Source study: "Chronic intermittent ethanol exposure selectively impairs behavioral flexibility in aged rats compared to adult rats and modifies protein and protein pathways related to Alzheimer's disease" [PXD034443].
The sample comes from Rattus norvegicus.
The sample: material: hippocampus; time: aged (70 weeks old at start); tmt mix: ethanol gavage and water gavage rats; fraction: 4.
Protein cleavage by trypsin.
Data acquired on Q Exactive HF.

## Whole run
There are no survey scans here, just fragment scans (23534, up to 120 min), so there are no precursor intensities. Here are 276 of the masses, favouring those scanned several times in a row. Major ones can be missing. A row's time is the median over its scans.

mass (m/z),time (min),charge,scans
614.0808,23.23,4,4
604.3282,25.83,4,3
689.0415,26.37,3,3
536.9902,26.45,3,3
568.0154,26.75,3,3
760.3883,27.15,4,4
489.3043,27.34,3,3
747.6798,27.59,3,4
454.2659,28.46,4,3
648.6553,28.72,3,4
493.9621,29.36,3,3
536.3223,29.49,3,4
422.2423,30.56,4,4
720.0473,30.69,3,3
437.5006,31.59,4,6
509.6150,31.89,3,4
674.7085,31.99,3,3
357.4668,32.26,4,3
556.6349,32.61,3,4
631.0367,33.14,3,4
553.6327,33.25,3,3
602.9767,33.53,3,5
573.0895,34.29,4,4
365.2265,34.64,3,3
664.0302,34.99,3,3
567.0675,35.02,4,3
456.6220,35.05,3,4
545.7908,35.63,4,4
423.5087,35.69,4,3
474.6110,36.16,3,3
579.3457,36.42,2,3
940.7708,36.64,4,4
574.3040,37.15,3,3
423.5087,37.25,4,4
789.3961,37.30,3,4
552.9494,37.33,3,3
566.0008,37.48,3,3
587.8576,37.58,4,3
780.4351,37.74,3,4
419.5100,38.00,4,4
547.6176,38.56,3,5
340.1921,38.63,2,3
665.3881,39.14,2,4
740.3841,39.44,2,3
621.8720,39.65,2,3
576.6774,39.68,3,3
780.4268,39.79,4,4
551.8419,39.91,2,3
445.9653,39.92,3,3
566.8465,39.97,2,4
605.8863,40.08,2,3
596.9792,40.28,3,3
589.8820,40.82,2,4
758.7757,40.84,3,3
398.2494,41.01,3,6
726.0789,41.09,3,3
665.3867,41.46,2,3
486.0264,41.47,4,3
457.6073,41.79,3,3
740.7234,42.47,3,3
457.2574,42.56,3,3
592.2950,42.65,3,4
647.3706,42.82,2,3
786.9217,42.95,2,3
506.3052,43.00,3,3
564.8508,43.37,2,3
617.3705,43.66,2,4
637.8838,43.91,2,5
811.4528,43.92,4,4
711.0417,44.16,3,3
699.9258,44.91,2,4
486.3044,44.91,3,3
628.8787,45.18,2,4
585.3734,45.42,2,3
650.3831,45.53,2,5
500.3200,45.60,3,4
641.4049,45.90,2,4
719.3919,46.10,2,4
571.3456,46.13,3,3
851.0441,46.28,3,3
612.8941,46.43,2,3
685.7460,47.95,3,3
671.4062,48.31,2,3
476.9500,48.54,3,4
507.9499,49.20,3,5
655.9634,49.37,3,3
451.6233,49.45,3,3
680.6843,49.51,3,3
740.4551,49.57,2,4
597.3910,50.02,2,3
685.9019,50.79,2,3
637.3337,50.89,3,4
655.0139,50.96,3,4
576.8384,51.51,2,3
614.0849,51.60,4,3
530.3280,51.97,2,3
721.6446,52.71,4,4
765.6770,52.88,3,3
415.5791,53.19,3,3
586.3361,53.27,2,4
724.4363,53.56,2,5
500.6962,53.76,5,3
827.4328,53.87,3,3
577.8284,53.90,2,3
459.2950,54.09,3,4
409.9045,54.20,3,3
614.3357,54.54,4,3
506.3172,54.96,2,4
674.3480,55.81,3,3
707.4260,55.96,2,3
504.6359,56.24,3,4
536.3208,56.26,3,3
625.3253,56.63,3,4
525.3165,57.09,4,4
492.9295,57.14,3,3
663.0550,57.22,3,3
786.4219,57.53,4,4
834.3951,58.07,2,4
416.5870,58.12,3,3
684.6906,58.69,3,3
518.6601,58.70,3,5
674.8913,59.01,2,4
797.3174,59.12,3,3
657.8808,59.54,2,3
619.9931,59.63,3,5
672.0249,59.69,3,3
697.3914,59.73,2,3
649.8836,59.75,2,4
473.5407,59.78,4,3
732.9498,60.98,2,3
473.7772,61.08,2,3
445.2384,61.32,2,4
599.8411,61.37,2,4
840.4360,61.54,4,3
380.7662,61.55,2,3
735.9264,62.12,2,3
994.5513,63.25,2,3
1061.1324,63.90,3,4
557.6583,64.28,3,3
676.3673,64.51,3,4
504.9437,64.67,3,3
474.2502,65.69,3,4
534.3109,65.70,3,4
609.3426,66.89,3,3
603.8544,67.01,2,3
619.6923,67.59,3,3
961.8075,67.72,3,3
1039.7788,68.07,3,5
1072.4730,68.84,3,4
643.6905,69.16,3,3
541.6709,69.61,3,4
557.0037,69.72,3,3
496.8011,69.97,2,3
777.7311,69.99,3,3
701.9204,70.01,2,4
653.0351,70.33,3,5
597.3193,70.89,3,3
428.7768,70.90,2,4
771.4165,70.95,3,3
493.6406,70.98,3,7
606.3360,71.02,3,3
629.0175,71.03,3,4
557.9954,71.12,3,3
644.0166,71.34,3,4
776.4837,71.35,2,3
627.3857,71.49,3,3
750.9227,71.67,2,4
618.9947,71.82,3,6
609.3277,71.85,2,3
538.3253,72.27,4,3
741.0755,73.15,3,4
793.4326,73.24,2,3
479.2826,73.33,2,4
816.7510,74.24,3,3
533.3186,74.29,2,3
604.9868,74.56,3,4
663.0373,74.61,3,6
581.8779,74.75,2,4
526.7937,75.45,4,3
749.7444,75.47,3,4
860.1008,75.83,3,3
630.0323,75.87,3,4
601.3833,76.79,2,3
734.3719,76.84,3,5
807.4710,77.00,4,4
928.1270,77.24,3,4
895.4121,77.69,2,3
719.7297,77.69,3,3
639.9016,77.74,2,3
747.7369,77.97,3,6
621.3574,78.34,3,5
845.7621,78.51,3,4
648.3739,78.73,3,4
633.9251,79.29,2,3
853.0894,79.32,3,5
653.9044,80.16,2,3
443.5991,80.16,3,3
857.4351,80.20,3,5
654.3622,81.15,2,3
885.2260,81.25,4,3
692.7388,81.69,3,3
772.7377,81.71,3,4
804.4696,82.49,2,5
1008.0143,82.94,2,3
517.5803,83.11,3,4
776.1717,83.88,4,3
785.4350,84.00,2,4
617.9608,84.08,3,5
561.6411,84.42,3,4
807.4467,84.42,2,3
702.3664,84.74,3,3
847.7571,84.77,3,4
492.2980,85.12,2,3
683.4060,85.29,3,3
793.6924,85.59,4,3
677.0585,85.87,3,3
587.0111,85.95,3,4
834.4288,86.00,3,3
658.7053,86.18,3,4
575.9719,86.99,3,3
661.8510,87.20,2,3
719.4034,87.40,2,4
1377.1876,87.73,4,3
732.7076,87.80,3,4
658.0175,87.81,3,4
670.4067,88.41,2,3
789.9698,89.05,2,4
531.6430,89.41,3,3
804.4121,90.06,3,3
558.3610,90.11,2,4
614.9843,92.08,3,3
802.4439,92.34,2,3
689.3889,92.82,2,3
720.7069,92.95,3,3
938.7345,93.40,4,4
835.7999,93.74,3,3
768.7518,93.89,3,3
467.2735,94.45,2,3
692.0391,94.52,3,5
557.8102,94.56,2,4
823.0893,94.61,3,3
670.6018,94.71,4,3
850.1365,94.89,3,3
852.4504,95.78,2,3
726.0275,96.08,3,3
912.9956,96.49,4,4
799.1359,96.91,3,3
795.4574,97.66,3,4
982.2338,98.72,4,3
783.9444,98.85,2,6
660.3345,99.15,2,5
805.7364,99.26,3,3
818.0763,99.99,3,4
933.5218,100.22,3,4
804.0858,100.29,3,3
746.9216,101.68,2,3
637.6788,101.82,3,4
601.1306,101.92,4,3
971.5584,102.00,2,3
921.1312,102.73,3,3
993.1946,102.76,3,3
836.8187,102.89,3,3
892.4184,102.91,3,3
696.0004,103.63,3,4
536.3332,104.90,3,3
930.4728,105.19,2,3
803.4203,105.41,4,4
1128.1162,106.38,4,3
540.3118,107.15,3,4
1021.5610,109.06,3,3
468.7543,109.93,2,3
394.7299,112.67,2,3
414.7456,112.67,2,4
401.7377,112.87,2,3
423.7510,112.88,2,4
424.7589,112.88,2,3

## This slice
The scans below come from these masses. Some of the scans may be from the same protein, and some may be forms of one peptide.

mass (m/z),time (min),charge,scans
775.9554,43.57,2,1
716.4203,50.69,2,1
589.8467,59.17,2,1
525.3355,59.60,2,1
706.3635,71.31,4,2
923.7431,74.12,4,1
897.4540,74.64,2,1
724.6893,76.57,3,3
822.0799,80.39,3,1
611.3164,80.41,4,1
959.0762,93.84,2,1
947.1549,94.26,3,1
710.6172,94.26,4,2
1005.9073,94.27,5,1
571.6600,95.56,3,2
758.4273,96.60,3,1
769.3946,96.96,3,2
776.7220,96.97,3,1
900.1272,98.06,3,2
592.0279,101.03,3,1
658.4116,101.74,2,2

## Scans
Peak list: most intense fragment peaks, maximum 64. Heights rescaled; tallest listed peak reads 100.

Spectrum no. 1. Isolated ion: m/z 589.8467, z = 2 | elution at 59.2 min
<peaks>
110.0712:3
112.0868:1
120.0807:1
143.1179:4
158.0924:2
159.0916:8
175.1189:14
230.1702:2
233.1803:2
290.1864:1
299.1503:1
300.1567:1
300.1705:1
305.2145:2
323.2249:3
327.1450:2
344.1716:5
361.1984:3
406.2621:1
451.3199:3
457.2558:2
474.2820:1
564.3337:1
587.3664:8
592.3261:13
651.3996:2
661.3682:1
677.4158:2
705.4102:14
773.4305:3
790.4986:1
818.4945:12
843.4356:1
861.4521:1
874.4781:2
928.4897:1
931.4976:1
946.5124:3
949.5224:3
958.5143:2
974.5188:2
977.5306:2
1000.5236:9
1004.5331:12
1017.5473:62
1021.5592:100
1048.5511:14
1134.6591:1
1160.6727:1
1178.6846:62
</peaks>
Interpreted peaks: y1 +R at 175.1189; y2 +W at 361.1984; y3 +L at 474.2820; y4 +I at 587.3664; y6 +GE at 773.4305; b1 +(tmtpro)-T at 406.2621; b3 +GE at 592.3261; b4 +I at 705.4102; b5 +L at 818.4945; y1-NH3 at 158.0924; y2-NH3 at 344.1716; y3-NH3 at 457.2558; a3 at 564.3337; a4 at 677.4158; a5 at 790.4986; p at 1178.6846; internal GEI at 300.1567; imm. R-NH3 at 112.0868; imm. W at 159.0916; tag ion at 305.2145
Assignment: (tmtpro)-TGEILWR
Confidence in the match: very high
Other candidates: none found
From: ER membrane protein complex subunit 1 (Emc1, D4A994)

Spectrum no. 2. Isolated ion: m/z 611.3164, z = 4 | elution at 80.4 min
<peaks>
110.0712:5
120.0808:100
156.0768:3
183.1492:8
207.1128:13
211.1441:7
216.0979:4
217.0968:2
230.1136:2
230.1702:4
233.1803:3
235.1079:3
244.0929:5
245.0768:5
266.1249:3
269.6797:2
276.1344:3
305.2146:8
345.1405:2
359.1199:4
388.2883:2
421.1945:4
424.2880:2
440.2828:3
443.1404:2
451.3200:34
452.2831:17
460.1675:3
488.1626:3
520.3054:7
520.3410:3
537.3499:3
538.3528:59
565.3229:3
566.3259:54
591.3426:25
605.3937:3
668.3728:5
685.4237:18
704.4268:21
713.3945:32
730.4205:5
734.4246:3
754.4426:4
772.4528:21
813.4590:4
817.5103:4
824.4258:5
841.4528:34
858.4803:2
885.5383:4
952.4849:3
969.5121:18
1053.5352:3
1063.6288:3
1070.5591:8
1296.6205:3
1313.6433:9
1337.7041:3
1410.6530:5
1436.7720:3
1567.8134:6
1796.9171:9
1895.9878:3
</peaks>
Interpreted peaks: y1 +K(tmtpro) at 451.3200; y2 +S at 538.3528; y2^2+ at 269.6797; y3 +F at 685.4237; y4 +S at 772.4528; y5 +L at 885.5383; b1 +(tmtpro)-F at 452.2831; b2 +N at 566.3259; b3 +F at 713.3945; b4 +Q at 841.4528; b5 +Q at 969.5121; b6 +T at 1070.5591; b8 +NE at 1313.6433; y2-H2O at 520.3410; y4-H2O at 754.4426; b4-NH3 at 824.4258; b5-NH3 at 952.4849; b6-NH3 at 1053.5352; b8-NH3 at 1296.6205; b9-H2O at 1410.6530; a1 at 424.2880; a4 at 813.4590; internal SF-CO at 207.1128; internal TN at 216.0979; internal SF-H2O at 217.0968; internal QT at 230.1136; internal SF at 235.1079; internal NE at 244.0929; internal ED at 245.0768; internal FQ at 276.1344; internal TNE at 345.1405; internal NED at 359.1199; internal TNED at 460.1675; internal NEDE at 488.1626; imm. F at 120.0808; tag ion at 305.2146
Assignment: (tmtpro)-FNFQQTNEDELSFSK(tmtpro)
Confidence in the match: very high
Other candidates: none found
From: Rho guanine nucleotide exchange factor 7 (Arhgef7, O55043)

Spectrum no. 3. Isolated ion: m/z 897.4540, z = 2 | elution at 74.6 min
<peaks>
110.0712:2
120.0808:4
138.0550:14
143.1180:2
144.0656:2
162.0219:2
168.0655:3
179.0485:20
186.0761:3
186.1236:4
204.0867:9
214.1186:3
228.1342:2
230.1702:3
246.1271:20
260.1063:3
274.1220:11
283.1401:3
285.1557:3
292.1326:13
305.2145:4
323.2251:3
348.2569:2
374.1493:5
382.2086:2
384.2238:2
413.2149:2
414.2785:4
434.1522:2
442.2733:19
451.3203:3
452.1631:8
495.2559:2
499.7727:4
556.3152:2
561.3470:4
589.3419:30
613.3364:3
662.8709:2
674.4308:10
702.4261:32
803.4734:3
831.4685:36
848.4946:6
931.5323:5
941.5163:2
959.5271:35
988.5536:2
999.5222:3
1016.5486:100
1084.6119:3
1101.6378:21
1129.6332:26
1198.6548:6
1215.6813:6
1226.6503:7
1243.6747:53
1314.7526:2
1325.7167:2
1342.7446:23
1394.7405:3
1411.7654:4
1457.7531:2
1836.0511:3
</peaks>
Interpreted peaks: y1 +C(cam) at 179.0485; y2 +L at 292.1326; y3 +C(cam) at 452.1631; b1 +(tmtpro)-H at 442.2733; b2 +F at 589.3419; b3 +I at 702.4261; b4 +E at 831.4685; b5 +Q at 959.5271; b6 +G at 1016.5486; b7 +I at 1129.6332; b8 +N at 1243.6747; b9 +V at 1342.7446; y2-H2O at 274.1220; y3-H2O at 434.1522; b5-H2O at 941.5163; b6-NH3 at 999.5222; b6-H2O^2+ at 499.7727; b7-H2O^2+ at 556.3152; b8-NH3 at 1226.6503; b8-H2O^2+ at 613.3364; b9-NH3 at 1325.7167; b9-H2O^2+ at 662.8709; a1 at 414.2785; a2 at 561.3470; a3 at 674.4308; a4 at 803.4734; a5 at 931.5323; a6 at 988.5536; a7 at 1101.6378; a8 at 1215.6813; a9 at 1314.7526; internal NV-CO at 186.1236; internal NV at 214.1186; internal IN at 228.1342; internal VC(cam) at 260.1063; internal GIN at 285.1557; internal NVC(cam) at 374.1493; internal GINV at 384.2238; internal QGIN at 413.2149; imm. H at 110.0712; imm. F at 120.0808; tag ion at 305.2145
Assignment: (tmtpro)-HFIEQGINVC(cam)LC(cam)
Confidence in the match: very high
Other candidates: none found
From: Aspartate aminotransferase, mitochondrial (Got2, P00507)

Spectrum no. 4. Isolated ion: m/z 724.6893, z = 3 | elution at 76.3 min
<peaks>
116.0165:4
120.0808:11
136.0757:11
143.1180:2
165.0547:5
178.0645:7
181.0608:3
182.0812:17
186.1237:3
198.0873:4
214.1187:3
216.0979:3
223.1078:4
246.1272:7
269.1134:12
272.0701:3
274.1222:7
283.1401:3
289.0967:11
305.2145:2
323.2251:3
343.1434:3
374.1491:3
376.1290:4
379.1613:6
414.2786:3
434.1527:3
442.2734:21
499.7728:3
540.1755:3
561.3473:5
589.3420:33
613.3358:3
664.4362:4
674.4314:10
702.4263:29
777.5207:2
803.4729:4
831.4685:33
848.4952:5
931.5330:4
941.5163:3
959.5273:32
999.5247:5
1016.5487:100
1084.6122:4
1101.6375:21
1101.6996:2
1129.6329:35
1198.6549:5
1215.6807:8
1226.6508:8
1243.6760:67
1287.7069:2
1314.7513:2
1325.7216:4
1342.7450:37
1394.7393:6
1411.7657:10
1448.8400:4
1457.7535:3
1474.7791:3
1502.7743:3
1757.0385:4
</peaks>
Relative to scan 3, this peptide measures about 378.15 Da heavier. The peaks in common include that scan's b2, b3, b4, b5, b6, b7, b8 and b9.
Interpreted peaks: y1 +Y at 182.0812; y2 +S at 269.1134; b1 +(tmtpro)-H at 442.2734; b2 +F at 589.3420; b3 +I at 702.4263; b4 +E at 831.4685; b5 +Q at 959.5273; b6 +G at 1016.5487; b7 +I at 1129.6329; b8 +N at 1243.6760; b9 +V at 1342.7450; b10 +C(cam) at 1502.7743; y3-H2O at 379.1613; y4-NH3 at 540.1755; b5-H2O at 941.5163; b6-NH3 at 999.5247; b6-H2O^2+ at 499.7728; b8-NH3 at 1226.6508; b8-H2O^2+ at 613.3358; b9-NH3 at 1325.7216; a1 at 414.2786; a2 at 561.3473; a3 at 674.4314; a4 at 803.4729; a5 at 931.5330; a7 at 1101.6375; a8 at 1215.6807; a9 at 1314.7513; a10 at 1474.7791; internal NV-CO at 186.1237; internal QS-H2O at 198.0873; internal NV at 214.1187; internal QS at 216.0979; internal C(cam)L-CO at 246.1272; internal C(cam)L at 274.1222; internal C(cam)Q at 289.0967; internal NVC(cam) at 374.1491; internal C(cam)QS at 376.1290; internal C(cam)LC(cam) at 434.1527; imm. F at 120.0808; imm. Y at 136.0757; tag ion at 305.2145
Assignment: (tmtpro)-HFIEQGINVC(cam)LC(cam)QSY
Confidence in the match: very high
Other candidates: none found
From: Aspartate aminotransferase, mitochondrial (Got2, P00507)

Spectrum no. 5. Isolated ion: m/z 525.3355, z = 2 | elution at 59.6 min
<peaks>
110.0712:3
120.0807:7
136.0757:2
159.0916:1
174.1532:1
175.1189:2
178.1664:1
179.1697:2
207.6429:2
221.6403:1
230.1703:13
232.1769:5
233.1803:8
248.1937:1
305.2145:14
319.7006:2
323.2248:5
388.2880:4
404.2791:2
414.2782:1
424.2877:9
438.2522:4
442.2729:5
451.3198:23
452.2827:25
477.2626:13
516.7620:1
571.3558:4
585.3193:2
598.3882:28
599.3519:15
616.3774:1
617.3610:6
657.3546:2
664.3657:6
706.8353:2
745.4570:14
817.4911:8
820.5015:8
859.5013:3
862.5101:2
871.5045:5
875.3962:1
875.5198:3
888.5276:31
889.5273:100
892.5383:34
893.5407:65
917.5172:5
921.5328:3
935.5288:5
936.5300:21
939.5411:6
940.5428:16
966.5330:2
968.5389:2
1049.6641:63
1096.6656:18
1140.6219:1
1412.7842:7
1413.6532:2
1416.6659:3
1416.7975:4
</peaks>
Interpreted peaks: no ion series assigned
Assignment: no confident match

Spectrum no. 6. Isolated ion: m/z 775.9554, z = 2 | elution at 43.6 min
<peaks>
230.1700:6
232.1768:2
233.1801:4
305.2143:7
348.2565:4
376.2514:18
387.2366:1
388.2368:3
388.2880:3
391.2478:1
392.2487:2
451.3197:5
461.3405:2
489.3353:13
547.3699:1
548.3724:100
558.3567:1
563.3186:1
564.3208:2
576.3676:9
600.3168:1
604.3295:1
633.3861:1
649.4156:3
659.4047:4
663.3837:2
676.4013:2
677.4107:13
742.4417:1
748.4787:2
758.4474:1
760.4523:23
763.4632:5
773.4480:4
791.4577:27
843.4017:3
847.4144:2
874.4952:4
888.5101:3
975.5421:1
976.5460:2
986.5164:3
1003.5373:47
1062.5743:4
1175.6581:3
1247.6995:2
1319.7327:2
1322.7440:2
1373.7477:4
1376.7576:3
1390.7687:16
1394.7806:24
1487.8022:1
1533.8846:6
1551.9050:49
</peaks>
Interpreted peaks: y1 +K(tmtpro) at 451.3197; y2 +P at 548.3724; y4 +PD at 760.4523; y5 +N at 874.4952; y6 +T at 975.5421; y7 +S at 1062.5743; y8 +L at 1175.6581; b1 +(tmtpro)-A at 376.2514; b2 +L at 489.3353; b3 +S at 576.3676; b4 +T at 677.4107; b5 +N at 791.4577; b6 +P at 888.5101; b7 +D at 1003.5373; y4-H2O at 742.4417; b3-H2O at 558.3567; b4-H2O at 659.4047; b5-H2O at 773.4480; b7-NH3 at 986.5164; a1 at 348.2565; a2 at 461.3405; a4 at 649.4156; a5 at 763.4632; tag ion at 305.2143
Assignment: (tmtpro)-ALSTNPDPK(tmtpro)
Confidence in the match: very high
Other candidates: none found
From: 3-oxoacyl-[acyl-carrier-protein] synthase, mitochondrial (Oxsm, G3V6R7)

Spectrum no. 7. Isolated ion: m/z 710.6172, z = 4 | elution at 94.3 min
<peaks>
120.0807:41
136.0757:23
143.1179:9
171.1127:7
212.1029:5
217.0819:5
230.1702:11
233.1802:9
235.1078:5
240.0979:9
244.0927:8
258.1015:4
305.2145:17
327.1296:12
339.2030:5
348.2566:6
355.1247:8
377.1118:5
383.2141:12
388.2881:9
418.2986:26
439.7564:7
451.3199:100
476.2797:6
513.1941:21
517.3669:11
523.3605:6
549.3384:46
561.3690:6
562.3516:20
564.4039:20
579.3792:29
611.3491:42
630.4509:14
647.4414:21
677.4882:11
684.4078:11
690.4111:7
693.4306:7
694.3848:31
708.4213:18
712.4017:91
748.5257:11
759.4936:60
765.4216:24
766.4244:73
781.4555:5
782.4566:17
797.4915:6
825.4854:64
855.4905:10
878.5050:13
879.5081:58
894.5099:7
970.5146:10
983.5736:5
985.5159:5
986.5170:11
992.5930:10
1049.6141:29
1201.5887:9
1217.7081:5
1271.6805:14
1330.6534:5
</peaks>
Interpreted peaks: y1 +K(tmtpro) at 451.3199; y2 +Q at 579.3792; y3 +E at 708.4213; y4 +F at 855.4905; y5 +D at 970.5146; b1 +(tmtpro)-L at 418.2986; b2 +M at 549.3384; b3 +Y at 712.4017; b4 +I at 825.4854; b5 +C(cam) at 985.5159; b7 +TD at 1201.5887; y2-H2O at 561.3690; y2-NH3 at 562.3516; y3-H2O at 690.4111; b3-H2O at 694.3848; a3 at 684.4078; a4 at 797.4915; internal LG-CO at 143.1179; internal LG at 171.1127; internal TD at 217.0819; internal DQ at 244.0927; internal C(cam)TD at 377.1118; imm. F at 120.0807; imm. Y at 136.0757; tag ion at 305.2145
Assignment: (tmtpro)-LMYIC(cam)TDQLGLEQDFEQK(tmtpro)
Confidence in the match: very high
Other candidates: none found
From: Rho GTPase-activating protein 5 (Arhgap5, A6HBI5)
Another precursor seems to contribute: (tmtpro)-LVLEPNDADIALLK(tmtpro), 3+, precursor 711.43. Ions: b2 at 517.3669; y2 at 564.4039; b3 at 630.4509; y3 at 677.4882; y4 at 748.5257; b4 at 759.4936; b9 at 1271.6805

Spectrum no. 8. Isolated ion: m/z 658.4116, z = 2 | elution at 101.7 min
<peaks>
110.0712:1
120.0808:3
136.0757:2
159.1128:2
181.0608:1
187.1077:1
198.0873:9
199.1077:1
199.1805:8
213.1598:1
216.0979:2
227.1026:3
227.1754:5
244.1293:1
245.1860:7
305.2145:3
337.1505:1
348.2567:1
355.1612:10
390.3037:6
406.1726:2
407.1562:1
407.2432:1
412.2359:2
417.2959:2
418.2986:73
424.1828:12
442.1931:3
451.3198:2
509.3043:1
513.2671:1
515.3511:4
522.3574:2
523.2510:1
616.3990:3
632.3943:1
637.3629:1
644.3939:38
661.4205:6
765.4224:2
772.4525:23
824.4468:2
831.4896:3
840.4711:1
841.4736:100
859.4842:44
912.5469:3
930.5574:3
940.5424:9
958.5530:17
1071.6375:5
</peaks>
Interpreted peaks: y2 +LL at 245.1860; b1 +(tmtpro)-I at 418.2986; b2 +P at 515.3511; b3 +E at 644.3939; b4 +Q at 772.4525; b5 +S at 859.4842; b6 +V at 958.5530; b7 +L at 1071.6375; y2-H2O at 227.1754; b5-H2O at 841.4736; b6-H2O at 940.5424; a1 at 390.3037; a3 at 616.3990; a5 at 831.4896; a6 at 930.5574; internal SV-CO at 159.1128; internal SV at 187.1077; internal QS-H2O at 198.0873; internal PE-CO at 199.1077; internal VL at 213.1598; internal QS at 216.0979; internal PE at 227.1026; internal PEQ-H2O at 337.1505; internal PEQ at 355.1612; internal PEQS at 442.1931; tag ion at 305.2145
Assignment: (tmtpro)-IPEQSVLLL
Confidence in the match: very high
Other candidates: none found
From: Aspartate aminotransferase, mitochondrial (Got2, P00507)

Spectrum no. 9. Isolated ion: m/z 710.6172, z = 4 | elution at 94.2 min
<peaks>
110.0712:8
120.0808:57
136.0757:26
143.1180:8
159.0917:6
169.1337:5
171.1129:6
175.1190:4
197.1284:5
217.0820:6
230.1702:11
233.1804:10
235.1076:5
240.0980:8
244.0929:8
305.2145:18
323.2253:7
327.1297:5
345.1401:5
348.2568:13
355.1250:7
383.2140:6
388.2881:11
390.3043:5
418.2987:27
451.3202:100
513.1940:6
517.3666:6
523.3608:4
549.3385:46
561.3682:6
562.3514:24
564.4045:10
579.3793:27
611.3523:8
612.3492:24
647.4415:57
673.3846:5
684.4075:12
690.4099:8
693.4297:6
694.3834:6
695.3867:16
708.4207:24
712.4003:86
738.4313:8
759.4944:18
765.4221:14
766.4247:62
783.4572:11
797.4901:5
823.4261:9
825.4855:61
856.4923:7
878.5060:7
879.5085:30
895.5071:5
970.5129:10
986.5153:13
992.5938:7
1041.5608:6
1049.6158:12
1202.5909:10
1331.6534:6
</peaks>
Same precursor as scan 7 and at about the same time. Recurring here: that scan's b1, b2, b3, b4, y1, y2, y3 and y5.
Interpreted peaks: y1 +K(tmtpro) at 451.3202; y2 +Q at 579.3793; y3 +E at 708.4207; y5 +DF at 970.5129; b1 +(tmtpro)-L at 418.2987; b2 +M at 549.3385; b3 +Y at 712.4003; b4 +I at 825.4855; y2-H2O at 561.3682; y2-NH3 at 562.3514; y3-H2O at 690.4099; a1 at 390.3043; a3 at 684.4075; a4 at 797.4901; internal LG-CO at 143.1180; internal LG at 171.1129; internal TD at 217.0820; internal DQ at 244.0929; internal TDQ-H2O at 327.1297; internal TDQ at 345.1401; imm. F at 120.0808; imm. Y at 136.0757; tag ion at 305.2145
Assignment: (tmtpro)-LMYIC(cam)TDQLGLEQDFEQK(tmtpro)
Confidence in the match: high
Other candidates: none found
From: Rho GTPase-activating protein 5 (Arhgap5, A6HBI5)

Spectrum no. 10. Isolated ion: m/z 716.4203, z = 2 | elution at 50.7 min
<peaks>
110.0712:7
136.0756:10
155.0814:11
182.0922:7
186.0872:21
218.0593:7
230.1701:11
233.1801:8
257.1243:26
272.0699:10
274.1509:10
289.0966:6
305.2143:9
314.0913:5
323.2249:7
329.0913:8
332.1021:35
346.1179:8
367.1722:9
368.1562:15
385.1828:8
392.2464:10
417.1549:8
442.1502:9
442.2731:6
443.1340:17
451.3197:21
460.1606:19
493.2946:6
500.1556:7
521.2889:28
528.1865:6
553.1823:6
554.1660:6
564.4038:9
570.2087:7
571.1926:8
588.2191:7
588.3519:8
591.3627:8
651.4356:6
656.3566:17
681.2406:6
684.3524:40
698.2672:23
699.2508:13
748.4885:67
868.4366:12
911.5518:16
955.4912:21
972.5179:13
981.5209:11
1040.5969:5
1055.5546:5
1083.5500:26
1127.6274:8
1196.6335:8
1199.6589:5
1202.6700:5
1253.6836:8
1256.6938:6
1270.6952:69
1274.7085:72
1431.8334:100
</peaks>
Interpreted peaks: y1 +K(tmtpro) at 451.3197; y2 +L at 564.4038; y3 +S at 651.4356; y4 +P at 748.4885; y5 +Y at 911.5518; y6 +E at 1040.5969; b1 +(tmtpro)-S at 392.2464; b2 +E at 521.2889; b3 +Y at 684.3524; b5 +PS at 868.4366; b6 +L at 981.5209; a2 at 493.2946; a3 at 656.3566; p at 1431.8334; imm. Y at 136.0756; tag ion at 305.2143
Assignment: (tmtpro)-SEYPSLK(tmtpro)
Confidence in the match: very high
Other candidates: none found
From: NPC intracellular cholesterol transporter 2 (Npc2, F7FJQ3)

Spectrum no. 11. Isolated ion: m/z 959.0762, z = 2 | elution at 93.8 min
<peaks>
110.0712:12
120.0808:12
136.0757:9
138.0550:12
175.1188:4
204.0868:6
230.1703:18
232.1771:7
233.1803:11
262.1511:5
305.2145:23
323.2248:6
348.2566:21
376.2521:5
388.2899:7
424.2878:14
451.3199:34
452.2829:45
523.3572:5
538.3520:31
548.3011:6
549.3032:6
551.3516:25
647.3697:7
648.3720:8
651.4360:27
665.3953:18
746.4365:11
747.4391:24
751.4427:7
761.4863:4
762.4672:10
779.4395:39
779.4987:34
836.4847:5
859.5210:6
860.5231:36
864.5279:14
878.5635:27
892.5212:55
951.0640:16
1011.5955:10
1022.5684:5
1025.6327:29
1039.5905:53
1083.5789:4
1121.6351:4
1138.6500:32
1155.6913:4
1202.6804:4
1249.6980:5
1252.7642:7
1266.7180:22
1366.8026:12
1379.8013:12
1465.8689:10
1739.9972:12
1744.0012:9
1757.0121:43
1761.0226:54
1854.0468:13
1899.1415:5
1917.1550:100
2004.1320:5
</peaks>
Interpreted peaks: y1 +K(tmtpro) at 451.3199; y2 +S at 538.3520; y3 +L at 651.4360; y4 +Q at 779.4987; y5 +V at 878.5635; y6 +F at 1025.6327; y8 +NL at 1252.7642; y9 +N at 1366.8026; y10 +V at 1465.8689; b1 +(tmtpro)-F at 452.2829; b2 +V at 551.3516; b3 +N at 665.3953; b4 +N at 779.4395; b5 +L at 892.5212; b6 +F at 1039.5905; b7 +V at 1138.6500; b8 +Q at 1266.7180; b9 +L at 1379.8013; y4-H2O at 761.4863; y4-NH3 at 762.4672; b3-NH3 at 648.3720; b6-NH3 at 1022.5684; b7-NH3 at 1121.6351; b8-NH3 at 1249.6980; a1 at 424.2878; a2 at 523.3572; a4 at 751.4427; a5 at 864.5279; a6 at 1011.5955; p at 1917.1550; imm. F at 120.0808; tag ion at 305.2145
Assignment: (tmtpro)-FVNNLFVQLSK(tmtpro)
Confidence in the match: very high
Other candidates: none found
From: Rho GTPase-activating protein 5 (Arhgap5, A6HBI5)

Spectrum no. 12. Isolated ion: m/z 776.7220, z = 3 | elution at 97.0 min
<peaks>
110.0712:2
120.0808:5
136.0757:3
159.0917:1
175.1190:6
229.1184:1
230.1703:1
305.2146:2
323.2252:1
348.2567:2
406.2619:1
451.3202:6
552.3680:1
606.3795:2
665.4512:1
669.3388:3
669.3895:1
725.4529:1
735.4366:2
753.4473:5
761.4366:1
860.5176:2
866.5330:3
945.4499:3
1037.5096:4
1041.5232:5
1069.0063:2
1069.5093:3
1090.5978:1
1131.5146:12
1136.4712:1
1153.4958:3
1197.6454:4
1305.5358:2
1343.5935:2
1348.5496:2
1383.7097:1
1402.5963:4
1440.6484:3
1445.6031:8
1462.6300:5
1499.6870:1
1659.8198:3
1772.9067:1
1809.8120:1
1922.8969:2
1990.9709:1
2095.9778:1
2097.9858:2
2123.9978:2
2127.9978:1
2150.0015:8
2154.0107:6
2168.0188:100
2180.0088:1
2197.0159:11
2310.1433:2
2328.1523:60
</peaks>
Interpreted peaks: y1 +R at 175.1190; y5 at 669.3388; y7 +FE at 945.4499; y9 +GE at 1131.5146; y12 +PPD(na) at 1462.6300; y15 +SFI at 1809.8120; y16 +I at 1922.8969; b1 +(tmtpro)-T at 406.2619; b3 +IS at 606.3795; b4 +F at 753.4473; b5 +I at 866.5330; b8 +PPD(na) at 1197.6454; b10 +GE at 1383.7097; b12 +FE at 1659.8198; b13 +L at 1772.9067; b15 +MS at 1990.9709; y11-NH3 at 1348.5496; y12-NH3 at 1445.6031; b4-H2O at 735.4366; a4 at 725.4529; p at 2328.1523; imm. F at 120.0808; imm. Y at 136.0757; tag ion at 305.2146
Assignment: (tmtpro)-TISFIPPDGEFELMSYR with a sodium ion in place of a proton (+21.982 Da) (unlocalised)
Confidence in the match: high
Other candidates: none found
From: AP-1 complex subunit mu-1 (Ap1m1, Q32Q06)

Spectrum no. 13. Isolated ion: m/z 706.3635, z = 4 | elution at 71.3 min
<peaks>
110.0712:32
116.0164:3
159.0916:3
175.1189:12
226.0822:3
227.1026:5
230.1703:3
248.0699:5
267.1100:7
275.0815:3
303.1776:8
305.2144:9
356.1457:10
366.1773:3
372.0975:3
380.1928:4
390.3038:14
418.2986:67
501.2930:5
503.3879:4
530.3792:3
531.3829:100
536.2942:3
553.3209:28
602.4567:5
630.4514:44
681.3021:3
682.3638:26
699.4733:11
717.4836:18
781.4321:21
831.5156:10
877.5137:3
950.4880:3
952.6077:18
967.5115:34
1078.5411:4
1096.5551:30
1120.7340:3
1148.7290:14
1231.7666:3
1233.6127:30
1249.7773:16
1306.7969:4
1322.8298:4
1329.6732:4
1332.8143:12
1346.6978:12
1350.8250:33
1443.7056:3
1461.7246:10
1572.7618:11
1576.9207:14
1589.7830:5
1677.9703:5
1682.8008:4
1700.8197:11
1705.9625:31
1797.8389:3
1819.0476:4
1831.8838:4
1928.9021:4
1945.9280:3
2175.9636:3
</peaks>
Interpreted peaks: y1 +R at 175.1189; y2 +Q at 303.1776; y4 +HL at 553.3209; y5 +E at 682.3638; y6 +V at 781.4321; y7 +W at 967.5115; y8 +E at 1096.5551; y9 +H at 1233.6127; y10 +L at 1346.6978; y11 +D at 1461.7246; y12 +Q at 1589.7830; y14 +NQ at 1831.8838; y15 +N at 1945.9280; b1 +(tmtpro)-I at 418.2986; b2 +L at 531.3829; b3 +V at 630.4514; b4 +S at 717.4836; b5 +C(cam) at 877.5137; y4-NH3 at 536.2942; y7-NH3 at 950.4880; y8-H2O at 1078.5411; y10-NH3 at 1329.6732; y11-H2O at 1443.7056; y12-NH3 at 1572.7618; y13-NH3 at 1700.8197; y15-NH3 at 1928.9021; y17-NH3 at 2175.9636; b4-H2O at 699.4733; a1 at 390.3038; a2 at 503.3879; a3 at 602.4567; internal SC(cam) at 248.0699; internal HE at 267.1100; internal C(cam)N at 275.0815; internal DLH at 366.1773; internal LHE at 380.1928; imm. H at 110.0712; imm. W at 159.0916; tag ion at 305.2144
Assignment: (tmtpro)-ILVSC(cam)NNQQDLHEWVEHLQR
Confidence in the match: very high
Other candidates: none found
From: Rho guanine nucleotide exchange factor 7 (Arhgef7, O55043)

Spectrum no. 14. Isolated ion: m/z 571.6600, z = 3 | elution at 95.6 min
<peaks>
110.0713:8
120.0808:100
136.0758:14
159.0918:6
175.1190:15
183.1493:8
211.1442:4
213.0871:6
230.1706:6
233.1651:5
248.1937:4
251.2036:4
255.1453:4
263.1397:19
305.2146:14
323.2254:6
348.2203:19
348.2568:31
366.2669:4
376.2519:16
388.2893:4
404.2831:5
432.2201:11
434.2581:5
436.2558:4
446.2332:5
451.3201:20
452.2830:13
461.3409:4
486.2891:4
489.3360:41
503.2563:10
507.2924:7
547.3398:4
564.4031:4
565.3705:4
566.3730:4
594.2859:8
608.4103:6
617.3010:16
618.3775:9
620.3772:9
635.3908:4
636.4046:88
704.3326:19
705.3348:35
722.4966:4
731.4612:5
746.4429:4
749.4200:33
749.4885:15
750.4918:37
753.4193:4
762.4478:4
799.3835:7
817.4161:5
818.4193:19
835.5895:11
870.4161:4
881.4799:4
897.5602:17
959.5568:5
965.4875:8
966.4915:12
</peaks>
Interpreted peaks: y1 +R at 175.1190; y4 +GAE at 432.2201; y5 +A at 503.2563; y6 +N at 617.3010; y7 +S at 704.3326; y8 +L at 817.4161; b1 +(tmtpro)-A at 376.2519; b2 +I at 489.3360; b3 +F at 636.4046; b4 +I at 749.4885; a1 at 348.2568; a2 at 461.3409; a3 at 608.4103; imm. F at 120.0808; tag ion at 305.2146
Assignment: (tmtpro)-AIFIFLSNAGAER
Confidence in the match: very high
Other candidates: none found
From: Torsin-1A (Tor1a, Q68G38)

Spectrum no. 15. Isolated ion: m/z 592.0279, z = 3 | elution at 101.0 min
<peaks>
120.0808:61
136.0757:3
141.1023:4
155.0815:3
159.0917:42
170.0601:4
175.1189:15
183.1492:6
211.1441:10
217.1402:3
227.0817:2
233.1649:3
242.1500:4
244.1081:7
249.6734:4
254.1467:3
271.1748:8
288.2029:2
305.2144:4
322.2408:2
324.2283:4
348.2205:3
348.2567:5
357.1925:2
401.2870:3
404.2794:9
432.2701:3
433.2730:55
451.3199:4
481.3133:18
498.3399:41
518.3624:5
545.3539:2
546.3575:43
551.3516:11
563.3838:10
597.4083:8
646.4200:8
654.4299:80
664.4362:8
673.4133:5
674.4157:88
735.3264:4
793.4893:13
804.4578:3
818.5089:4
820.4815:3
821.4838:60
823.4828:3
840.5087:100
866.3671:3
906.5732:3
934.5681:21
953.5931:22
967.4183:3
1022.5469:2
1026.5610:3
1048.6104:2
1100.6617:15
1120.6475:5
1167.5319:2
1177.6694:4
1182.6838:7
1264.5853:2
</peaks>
Interpreted peaks: y1 +R at 175.1189; y2 +I at 288.2029; y3 +L at 401.2870; y4 +P at 498.3399; y4^2+ at 249.6734; y5 +V at 597.4083; y6 +G at 654.4299; y7 +W at 840.5087; y8 +L at 953.5931; y9 +F at 1100.6617; b1 +(tmtpro)-Q at 433.2730; b2 +L at 546.3575; b3 +Q at 674.4157; b4 +F at 821.4838; b5 +L at 934.5681; b6 +W at 1120.6475; b7 +G at 1177.6694; y2-NH3 at 271.1748; y4-NH3 at 481.3133; y7-NH3 at 823.4828; b4-NH3 at 804.4578; a2 at 518.3624; a3 at 646.4200; a4 at 793.4893; a5 at 906.5732; internal PL-CO at 183.1492; internal PL at 211.1441; internal LQ at 242.1500; internal WG at 244.1081; internal PLI at 324.2283; internal LWG at 357.1925; imm. F at 120.0808; imm. W at 159.0917; tag ion at 305.2144
Assignment: (tmtpro)-QLQFLWGVPLIR
Confidence in the match: very high
Other candidates: none found
From: Ubiquitin-protein ligase E3B (Ube3b, A6J202)

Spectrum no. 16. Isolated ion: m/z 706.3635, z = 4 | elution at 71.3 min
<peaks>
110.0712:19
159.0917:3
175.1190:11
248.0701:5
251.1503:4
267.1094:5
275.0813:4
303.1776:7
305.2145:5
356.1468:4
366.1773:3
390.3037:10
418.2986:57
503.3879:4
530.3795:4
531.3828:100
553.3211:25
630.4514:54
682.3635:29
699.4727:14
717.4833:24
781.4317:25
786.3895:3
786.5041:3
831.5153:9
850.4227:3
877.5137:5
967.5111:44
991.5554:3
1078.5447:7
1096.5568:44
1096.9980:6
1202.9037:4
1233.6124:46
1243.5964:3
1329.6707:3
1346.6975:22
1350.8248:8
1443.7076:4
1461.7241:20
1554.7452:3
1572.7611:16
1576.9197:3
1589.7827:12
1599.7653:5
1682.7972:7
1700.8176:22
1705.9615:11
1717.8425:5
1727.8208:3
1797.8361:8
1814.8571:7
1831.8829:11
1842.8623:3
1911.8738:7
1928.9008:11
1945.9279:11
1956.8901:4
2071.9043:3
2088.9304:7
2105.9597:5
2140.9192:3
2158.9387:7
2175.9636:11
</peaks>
The same precursor as scan 13 and at about the same time. The peaks in common include scan 13's y7, y8, y9, y10, y11, y12, y14 and y15.
Interpreted peaks: y1 +R at 175.1190; y2 +Q at 303.1776; y4 +HL at 553.3211; y5 +E at 682.3635; y6 +V at 781.4317; y7 +W at 967.5111; y8 +E at 1096.5568; y9 +H at 1233.6124; y10 +L at 1346.6975; y11 +D at 1461.7241; y12 +Q at 1589.7827; y13 +Q at 1717.8425; y14 +N at 1831.8829; y15 +N at 1945.9279; y16 +C(cam) at 2105.9597; y17^2+ +S at 1096.9980; b1 +(tmtpro)-I at 418.2986; b2 +L at 531.3828; b3 +V at 630.4514; b4 +S at 717.4833; b5 +C(cam) at 877.5137; b6 +N at 991.5554; y8-H2O at 1078.5447; y10-NH3 at 1329.6707; y11-H2O at 1443.7076; y12-NH3 at 1572.7611; y12-H2O^2+ at 786.3895; y13-NH3 at 1700.8176; y13-H2O^2+ at 850.4227; y14-NH3 at 1814.8571; y15-NH3 at 1928.9008; y16-NH3 at 2088.9304; y17-NH3 at 2175.9636; b4-H2O at 699.4727; a1 at 390.3037; a2 at 503.3879; internal SC(cam) at 248.0701; internal LH at 251.1503; internal HE at 267.1094; internal C(cam)N at 275.0813; internal DLH at 366.1773; imm. H at 110.0712; imm. W at 159.0917; tag ion at 305.2145
Assignment: (tmtpro)-ILVSC(cam)NNQQDLHEWVEHLQR
Confidence in the match: very high
Other candidates: none found
From: Rho guanine nucleotide exchange factor 7 (Arhgef7, O55043)

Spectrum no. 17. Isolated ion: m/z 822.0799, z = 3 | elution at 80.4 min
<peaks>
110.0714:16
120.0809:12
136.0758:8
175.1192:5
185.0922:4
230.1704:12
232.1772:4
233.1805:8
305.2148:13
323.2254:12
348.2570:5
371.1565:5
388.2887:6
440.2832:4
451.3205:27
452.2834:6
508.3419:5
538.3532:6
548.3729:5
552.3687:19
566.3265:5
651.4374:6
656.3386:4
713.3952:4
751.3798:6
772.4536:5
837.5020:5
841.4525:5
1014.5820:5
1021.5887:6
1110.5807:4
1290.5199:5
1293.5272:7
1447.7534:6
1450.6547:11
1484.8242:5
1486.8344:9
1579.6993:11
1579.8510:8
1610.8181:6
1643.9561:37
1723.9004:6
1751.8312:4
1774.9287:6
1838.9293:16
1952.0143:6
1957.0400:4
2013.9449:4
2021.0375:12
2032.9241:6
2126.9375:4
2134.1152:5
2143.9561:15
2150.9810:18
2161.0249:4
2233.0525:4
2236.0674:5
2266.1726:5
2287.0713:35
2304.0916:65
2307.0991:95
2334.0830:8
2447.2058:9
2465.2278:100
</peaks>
Interpreted peaks: y1 +K(tmtpro) at 451.3205; y2 +S at 538.3532; y4 +SF at 772.4536; y6 +EL at 1014.5820; y12 at 1751.8312; b1 +(tmtpro)-F at 452.2834; b2 +N at 566.3265; b3 +F at 713.3952; b4 +Q at 841.4525; b9 at 1450.6547; b10 +E at 1579.6993; imm. F at 120.0809; tag ion at 305.2148
Assignment: (tmtpro)-FNFQQTNEDELSFSK(tmtpro) with a sodium ion in place of a proton (+21.982 Da); the site is not settled
Confidence in the match: low
Other candidates: none found
From: Rho guanine nucleotide exchange factor 7 (Arhgef7, O55043), if the peptide is right

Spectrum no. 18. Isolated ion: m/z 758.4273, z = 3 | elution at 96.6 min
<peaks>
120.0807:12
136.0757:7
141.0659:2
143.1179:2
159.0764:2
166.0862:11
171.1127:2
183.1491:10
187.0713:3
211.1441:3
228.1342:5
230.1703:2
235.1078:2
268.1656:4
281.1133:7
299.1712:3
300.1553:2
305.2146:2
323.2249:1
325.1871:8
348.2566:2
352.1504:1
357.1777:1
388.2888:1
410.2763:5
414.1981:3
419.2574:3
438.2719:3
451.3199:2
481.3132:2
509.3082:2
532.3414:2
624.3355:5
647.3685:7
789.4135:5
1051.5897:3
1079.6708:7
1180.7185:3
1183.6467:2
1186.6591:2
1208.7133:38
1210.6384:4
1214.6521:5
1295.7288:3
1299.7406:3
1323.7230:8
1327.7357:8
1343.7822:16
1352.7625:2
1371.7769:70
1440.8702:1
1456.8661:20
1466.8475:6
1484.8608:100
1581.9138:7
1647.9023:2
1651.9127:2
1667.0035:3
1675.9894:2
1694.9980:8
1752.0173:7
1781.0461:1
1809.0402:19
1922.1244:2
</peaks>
Interpreted peaks: y1 +F at 166.0862; y2 +D at 281.1133; y3 +A at 352.1504; y8 at 789.4135; b1 +(tmtpro)-N at 419.2574; b2 +L at 532.3414; b3 +D at 647.3685; b4 +K(tmtpro) at 1079.6708; b5 +E at 1208.7133; b6 +Y at 1371.7769; b7 +L at 1484.8608; b8 +P at 1581.9138; b9 +I at 1694.9980; b10 +G at 1752.0173; b11 +G at 1809.0402; b12 +L at 1922.1244; b7-H2O at 1466.8475; a5 at 1180.7185; a6 at 1343.7822; a7 at 1456.8661; a9 at 1667.0035; a11 at 1781.0461; internal IG-CO at 143.1179; internal AD-CO at 159.0764; internal IG at 171.1127; internal LP-CO at 183.1491; internal AD at 187.0713; internal LP at 211.1441; internal IGG at 228.1342; internal PIG at 268.1656; internal GGLA at 299.1712; internal LAD at 300.1553; internal PIGG at 325.1871; internal GLAD at 357.1777; internal PIGGL at 438.2719; internal PIGGLA at 509.3082; imm. F at 120.0807; imm. Y at 136.0757; tag ion at 305.2146
Assignment: (tmtpro)-NLDK(tmtpro)EYLPIGGLADF
Confidence in the match: very high
Other candidates: none found
From: Aspartate aminotransferase, mitochondrial (Got2, P00507)

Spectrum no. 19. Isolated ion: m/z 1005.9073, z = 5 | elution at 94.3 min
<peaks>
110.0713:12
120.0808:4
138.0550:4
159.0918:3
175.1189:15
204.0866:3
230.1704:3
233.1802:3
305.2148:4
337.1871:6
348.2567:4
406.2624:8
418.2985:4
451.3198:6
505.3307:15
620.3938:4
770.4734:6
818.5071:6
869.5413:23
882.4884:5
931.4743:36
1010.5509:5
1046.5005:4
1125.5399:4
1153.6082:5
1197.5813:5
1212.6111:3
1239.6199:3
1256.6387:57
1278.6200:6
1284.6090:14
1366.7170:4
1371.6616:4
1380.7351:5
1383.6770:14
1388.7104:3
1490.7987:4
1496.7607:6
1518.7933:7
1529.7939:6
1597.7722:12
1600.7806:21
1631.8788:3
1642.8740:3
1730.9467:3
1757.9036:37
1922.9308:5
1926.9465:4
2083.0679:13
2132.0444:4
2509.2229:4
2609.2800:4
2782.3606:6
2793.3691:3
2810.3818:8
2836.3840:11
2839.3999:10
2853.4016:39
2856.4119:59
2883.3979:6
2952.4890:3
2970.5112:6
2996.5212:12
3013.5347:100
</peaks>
Interpreted peaks: no ion series assigned
Assignment: not identified

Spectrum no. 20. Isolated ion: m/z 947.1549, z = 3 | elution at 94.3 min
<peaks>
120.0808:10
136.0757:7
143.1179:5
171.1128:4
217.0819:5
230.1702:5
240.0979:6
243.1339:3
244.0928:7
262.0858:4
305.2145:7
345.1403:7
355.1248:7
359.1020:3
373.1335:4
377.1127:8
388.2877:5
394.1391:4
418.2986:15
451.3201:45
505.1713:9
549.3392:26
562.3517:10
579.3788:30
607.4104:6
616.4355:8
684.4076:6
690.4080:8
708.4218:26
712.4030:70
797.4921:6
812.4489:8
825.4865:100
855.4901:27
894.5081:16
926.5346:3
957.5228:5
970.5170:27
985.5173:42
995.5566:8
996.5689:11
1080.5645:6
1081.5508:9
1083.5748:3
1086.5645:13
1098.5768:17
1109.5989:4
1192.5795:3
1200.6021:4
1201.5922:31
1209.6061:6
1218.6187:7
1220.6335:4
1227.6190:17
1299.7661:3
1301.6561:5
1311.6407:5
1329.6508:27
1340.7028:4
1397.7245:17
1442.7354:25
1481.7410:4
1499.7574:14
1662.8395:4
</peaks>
Same neutral mass as scan 7, at another charge and at about the same time. Recurring here: scan 7's b4, b5, b7, y1, y2, y3, y4 and y5.
Interpreted peaks: y1 +K(tmtpro) at 451.3201; y2 +Q at 579.3788; y3 +E at 708.4218; y4 +F at 855.4901; y5 +D at 970.5170; y6 +Q at 1098.5768; y7 +E at 1227.6190; y8 +L at 1340.7028; y9 +G at 1397.7245; b1 +(tmtpro)-L at 418.2986; b2 +M at 549.3392; b3 +Y at 712.4030; b4 +I at 825.4865; b5 +C(cam) at 985.5173; b6 +T at 1086.5645; b7 +D at 1201.5922; b8 +Q at 1329.6508; b9 +L at 1442.7354; b10 +G at 1499.7574; y2-NH3 at 562.3517; y3-H2O at 690.4080; y6-H2O at 1080.5645; y6-NH3 at 1081.5508; y7-H2O at 1209.6061; b8-H2O at 1311.6407; b10-H2O at 1481.7410; a3 at 684.4076; a4 at 797.4921; a5 at 957.5228; a8 at 1301.6561; internal LG-CO at 143.1179; internal LG at 171.1128; internal TD at 217.0819; internal LE at 243.1339; internal DQ at 244.0928; internal C(cam)T at 262.0858; internal TDQ at 345.1403; internal EQD-H2O at 355.1248; internal C(cam)TD-H2O at 359.1020; internal EQD at 373.1335; internal C(cam)TD at 377.1127; internal C(cam)TDQ at 505.1713; imm. F at 120.0808; imm. Y at 136.0757; tag ion at 305.2145
Assignment: (tmtpro)-LMYIC(cam)TDQLGLEQDFEQK(tmtpro)
Confidence in the match: very high
Other candidates: none found
From: Rho GTPase-activating protein 5 (Arhgap5, A6HBI5)

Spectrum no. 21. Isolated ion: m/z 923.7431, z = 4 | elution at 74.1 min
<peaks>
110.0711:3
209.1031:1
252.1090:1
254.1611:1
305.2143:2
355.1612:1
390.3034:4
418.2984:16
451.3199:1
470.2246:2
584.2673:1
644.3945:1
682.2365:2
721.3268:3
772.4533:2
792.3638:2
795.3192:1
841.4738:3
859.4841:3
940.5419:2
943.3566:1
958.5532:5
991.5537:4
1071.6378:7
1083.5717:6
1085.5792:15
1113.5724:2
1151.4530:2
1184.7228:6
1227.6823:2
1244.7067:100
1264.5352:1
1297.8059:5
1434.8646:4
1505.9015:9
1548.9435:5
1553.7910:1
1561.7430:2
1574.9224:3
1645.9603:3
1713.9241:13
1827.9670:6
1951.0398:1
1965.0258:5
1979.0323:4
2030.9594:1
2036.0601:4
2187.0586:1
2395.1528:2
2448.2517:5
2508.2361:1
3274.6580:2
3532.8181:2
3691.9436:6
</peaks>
Compared with scan 8, the neutral mass is about 2376.13 Da heavier. The peaks in common include that scan's b1, b3, b4, b5, b6 and b7.
Interpreted peaks: y1 +K(tmtpro) at 451.3199; y5 at 991.5537; y7 +PR at 1244.7067; y12 at 1713.9241; y13 +N at 1827.9670; y14 +H at 1965.0258; y15 +A at 2036.0601; y16 +C(triox) at 2187.0586; y18 +HA at 2395.1528; y19 +L at 2508.2361; y26 at 3274.6580; b1 +(tmtpro)-I at 418.2984; b3 +PE at 644.3945; b4 +Q at 772.4533; b5 +S at 859.4841; b6 +V at 958.5532; b7 +L at 1071.6378; b8 +L at 1184.7228; b9 +L at 1297.8059; b10 +H at 1434.8646; b11 +A at 1505.9015; b15 at 1979.0323; b20 at 2448.2517; y7-NH3 at 1227.6823; b5-H2O at 841.4738; b6-H2O at 940.5419; a1 at 390.3034; a15 at 1951.0398; p at 3691.9436; internal HA at 209.1031; internal HN at 252.1090; internal PR at 254.1611; internal PEQ at 355.1612; internal PTGVD at 470.2246; imm. H at 110.0711; tag ion at 305.2143
Assignment: (tmtpro)-IPEQSVLLLHAC(triox)AHNPTGVDPRPEQWK(tmtpro)
Confidence in the match: high
Other candidates: none found
From: Aspartate aminotransferase, mitochondrial (Got2, P00507)

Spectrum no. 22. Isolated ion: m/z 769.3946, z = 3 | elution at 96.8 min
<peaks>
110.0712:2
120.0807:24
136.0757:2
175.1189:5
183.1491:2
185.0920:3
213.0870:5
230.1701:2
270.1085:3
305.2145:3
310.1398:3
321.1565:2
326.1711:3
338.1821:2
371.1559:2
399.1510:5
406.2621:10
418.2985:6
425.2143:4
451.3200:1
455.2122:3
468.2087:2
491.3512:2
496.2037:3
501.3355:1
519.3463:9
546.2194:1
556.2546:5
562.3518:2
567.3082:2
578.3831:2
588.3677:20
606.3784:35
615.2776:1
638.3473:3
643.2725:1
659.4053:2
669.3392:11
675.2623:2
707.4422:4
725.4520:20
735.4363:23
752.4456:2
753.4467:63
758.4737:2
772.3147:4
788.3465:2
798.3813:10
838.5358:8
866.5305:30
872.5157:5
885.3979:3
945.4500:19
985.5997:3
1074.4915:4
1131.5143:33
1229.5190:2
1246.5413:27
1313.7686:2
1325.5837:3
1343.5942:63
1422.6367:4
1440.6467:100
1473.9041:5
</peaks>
Compared with scan 12, the neutral mass is about 21.98 Da lighter. The peaks in common include that scan's b1, b3, b4, b5, y1, y5, y7 and y9. Moved by the same mass: scan 12's y12 to 1440.6467.
Interpreted peaks: y1 +R at 175.1189; y2 +Y at 338.1821; y3 +S at 425.2143; y4 +M at 556.2546; y5 +L at 669.3392; y6 +E at 798.3813; y7 +F at 945.4500; y8 +E at 1074.4915; y9 +G at 1131.5143; y10 +D at 1246.5413; y11 +P at 1343.5942; y12 +P at 1440.6467; b1 +(tmtpro)-T at 406.2621; b2 +I at 519.3463; b3 +S at 606.3784; b4 +F at 753.4467; b5 +I at 866.5305; y2-NH3 at 321.1565; y5-H2O^2+ at 326.1711; y10-NH3 at 1229.5190; y11-H2O at 1325.5837; y12-H2O at 1422.6367; b2-H2O at 501.3355; b3-H2O at 588.3677; b4-H2O at 735.4363; a2 at 491.3512; a3 at 578.3831; a4 at 725.4520; a5 at 838.5358; internal PD-CO at 185.0920; internal PD at 213.0870; internal PDG at 270.1085; internal PPD at 310.1398; internal PDGE at 399.1510; internal PPDGE at 496.2037; internal PDGEF at 546.2194; internal PPDGEF at 643.2725; internal PDGEFE at 675.2623; imm. F at 120.0807; imm. Y at 136.0757; tag ion at 305.2145
Assignment: (tmtpro)-TISFIPPDGEFELMSYR
Confidence in the match: very high
Other candidates: none found
From: AP-1 complex subunit mu-1 (Ap1m1, Q32Q06)

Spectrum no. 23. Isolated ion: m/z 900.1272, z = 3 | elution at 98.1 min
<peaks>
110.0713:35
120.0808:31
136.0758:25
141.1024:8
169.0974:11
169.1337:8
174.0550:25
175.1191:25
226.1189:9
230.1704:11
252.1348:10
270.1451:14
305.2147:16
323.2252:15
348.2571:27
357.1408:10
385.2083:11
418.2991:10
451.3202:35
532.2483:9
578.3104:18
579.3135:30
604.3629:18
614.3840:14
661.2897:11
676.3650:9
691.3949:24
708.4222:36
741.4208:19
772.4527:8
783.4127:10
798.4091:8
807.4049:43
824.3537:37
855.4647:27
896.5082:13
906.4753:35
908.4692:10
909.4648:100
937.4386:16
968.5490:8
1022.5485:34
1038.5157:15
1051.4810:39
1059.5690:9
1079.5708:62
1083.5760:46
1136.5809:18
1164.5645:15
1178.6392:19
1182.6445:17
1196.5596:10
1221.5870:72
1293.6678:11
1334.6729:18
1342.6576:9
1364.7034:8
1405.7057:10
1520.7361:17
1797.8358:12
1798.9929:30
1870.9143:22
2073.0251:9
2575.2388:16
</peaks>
Interpreted peaks: y1 +R at 175.1191; y4 +QND at 532.2483; y5 +E at 661.2897; y6 +Y at 824.3537; y7 +I at 937.4386; y8 +N at 1051.4810; y9 +L at 1164.5645; y10 +G at 1221.5870; y11 +L at 1334.6729; y12 +A at 1405.7057; y13 +D at 1520.7361; b3 +(tmtpro)-GSE at 578.3104; b4 +L at 691.3949; b5 +W(diox) at 909.4648; b6 +L at 1022.5485; b7 +G at 1079.5708; b8 +V at 1178.6392; b9 +D at 1293.6678; b10 +A at 1364.7034; internal LGVD at 385.2083; imm. Y at 136.0758; tag ion at 305.2147
Assignment: (tmtpro)-GSELW(diox)LGVDALGLNIYEQNDR
Confidence in the match: high
Other candidates: none found
From: Moesin (Msn, O35763)

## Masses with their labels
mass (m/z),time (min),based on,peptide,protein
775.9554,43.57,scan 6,(tmtpro)-ALSTNPDPK(tmtpro),Oxsm
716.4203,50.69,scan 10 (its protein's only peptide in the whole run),(tmtpro)-SEYPSLK(tmtpro),Npc2 (rests on one peptide)
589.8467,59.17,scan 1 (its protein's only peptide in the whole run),(tmtpro)-TGEILWR,Emc1 (rests on one peptide)
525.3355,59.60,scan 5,not assigned,-
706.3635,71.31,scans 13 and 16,(tmtpro)-ILVSC(cam)NNQQDLHEWVEHLQR,Arhgef7
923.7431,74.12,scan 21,(tmtpro)-IPEQSVLLLHAC(triox)AHNPTGVDPRPEQWK(tmtpro),Got2
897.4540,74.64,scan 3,(tmtpro)-HFIEQGINVC(cam)LC(cam),Got2
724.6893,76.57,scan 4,(tmtpro)-HFIEQGINVC(cam)LC(cam)QSY,Got2
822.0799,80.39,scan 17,"(tmtpro)-FNFQQTNEDELSFSK(tmtpro) plus a sodium ion in place of a proton (+21.982 Da), site not determined (only a guess)","Arhgef7, if the peptide is right"
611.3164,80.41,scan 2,(tmtpro)-FNFQQTNEDELSFSK(tmtpro),Arhgef7
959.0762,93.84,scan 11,(tmtpro)-FVNNLFVQLSK(tmtpro),Arhgap5
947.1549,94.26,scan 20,(tmtpro)-LMYIC(cam)TDQLGLEQDFEQK(tmtpro),Arhgap5
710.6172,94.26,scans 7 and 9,(tmtpro)-LMYIC(cam)TDQLGLEQDFEQK(tmtpro),Arhgap5
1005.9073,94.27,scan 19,not assigned,-
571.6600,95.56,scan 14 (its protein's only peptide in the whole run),(tmtpro)-AIFIFLSNAGAER,Tor1a (rests on one peptide)
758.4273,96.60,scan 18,(tmtpro)-NLDK(tmtpro)EYLPIGGLADF,Got2
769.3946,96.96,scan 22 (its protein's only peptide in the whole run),(tmtpro)-TISFIPPDGEFELMSYR,Ap1m1 (rests on one peptide)
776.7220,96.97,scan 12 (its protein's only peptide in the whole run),(tmtpro)-TISFIPPDGEFELMSYR with a sodium ion in place of a proton (+21.982 Da); the site is not settled,Ap1m1 (rests on one peptide)
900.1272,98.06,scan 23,(tmtpro)-GSELW(diox)LGVDALGLNIYEQNDR,Msn
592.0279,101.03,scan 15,(tmtpro)-QLQFLWGVPLIR,Ube3b
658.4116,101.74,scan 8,(tmtpro)-IPEQSVLLL,Got2

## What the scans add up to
- Scans 2, 13 and 16: 2 peptides of Rho guanine nucleotide exchange factor 7 (Arhgef7, O55043). These scans cover residues 15-29 and 378-397 of its 646 residues. Scan 17 may belong here too.
- Scans 3, 4, 8, 18 and 21: 5 peptides of Aspartate aminotransferase, mitochondrial (Got2, P00507). These scans cover residues 91-105, 201-227 and 263-277 of its 430 residues.
- Scans 7, 9, 11 and 20: 2 peptides of Rho GTPase-activating protein 5 (Arhgap5, A6HBI5). These scans cover residues 130-147 and 179-189 of its 1503 residues.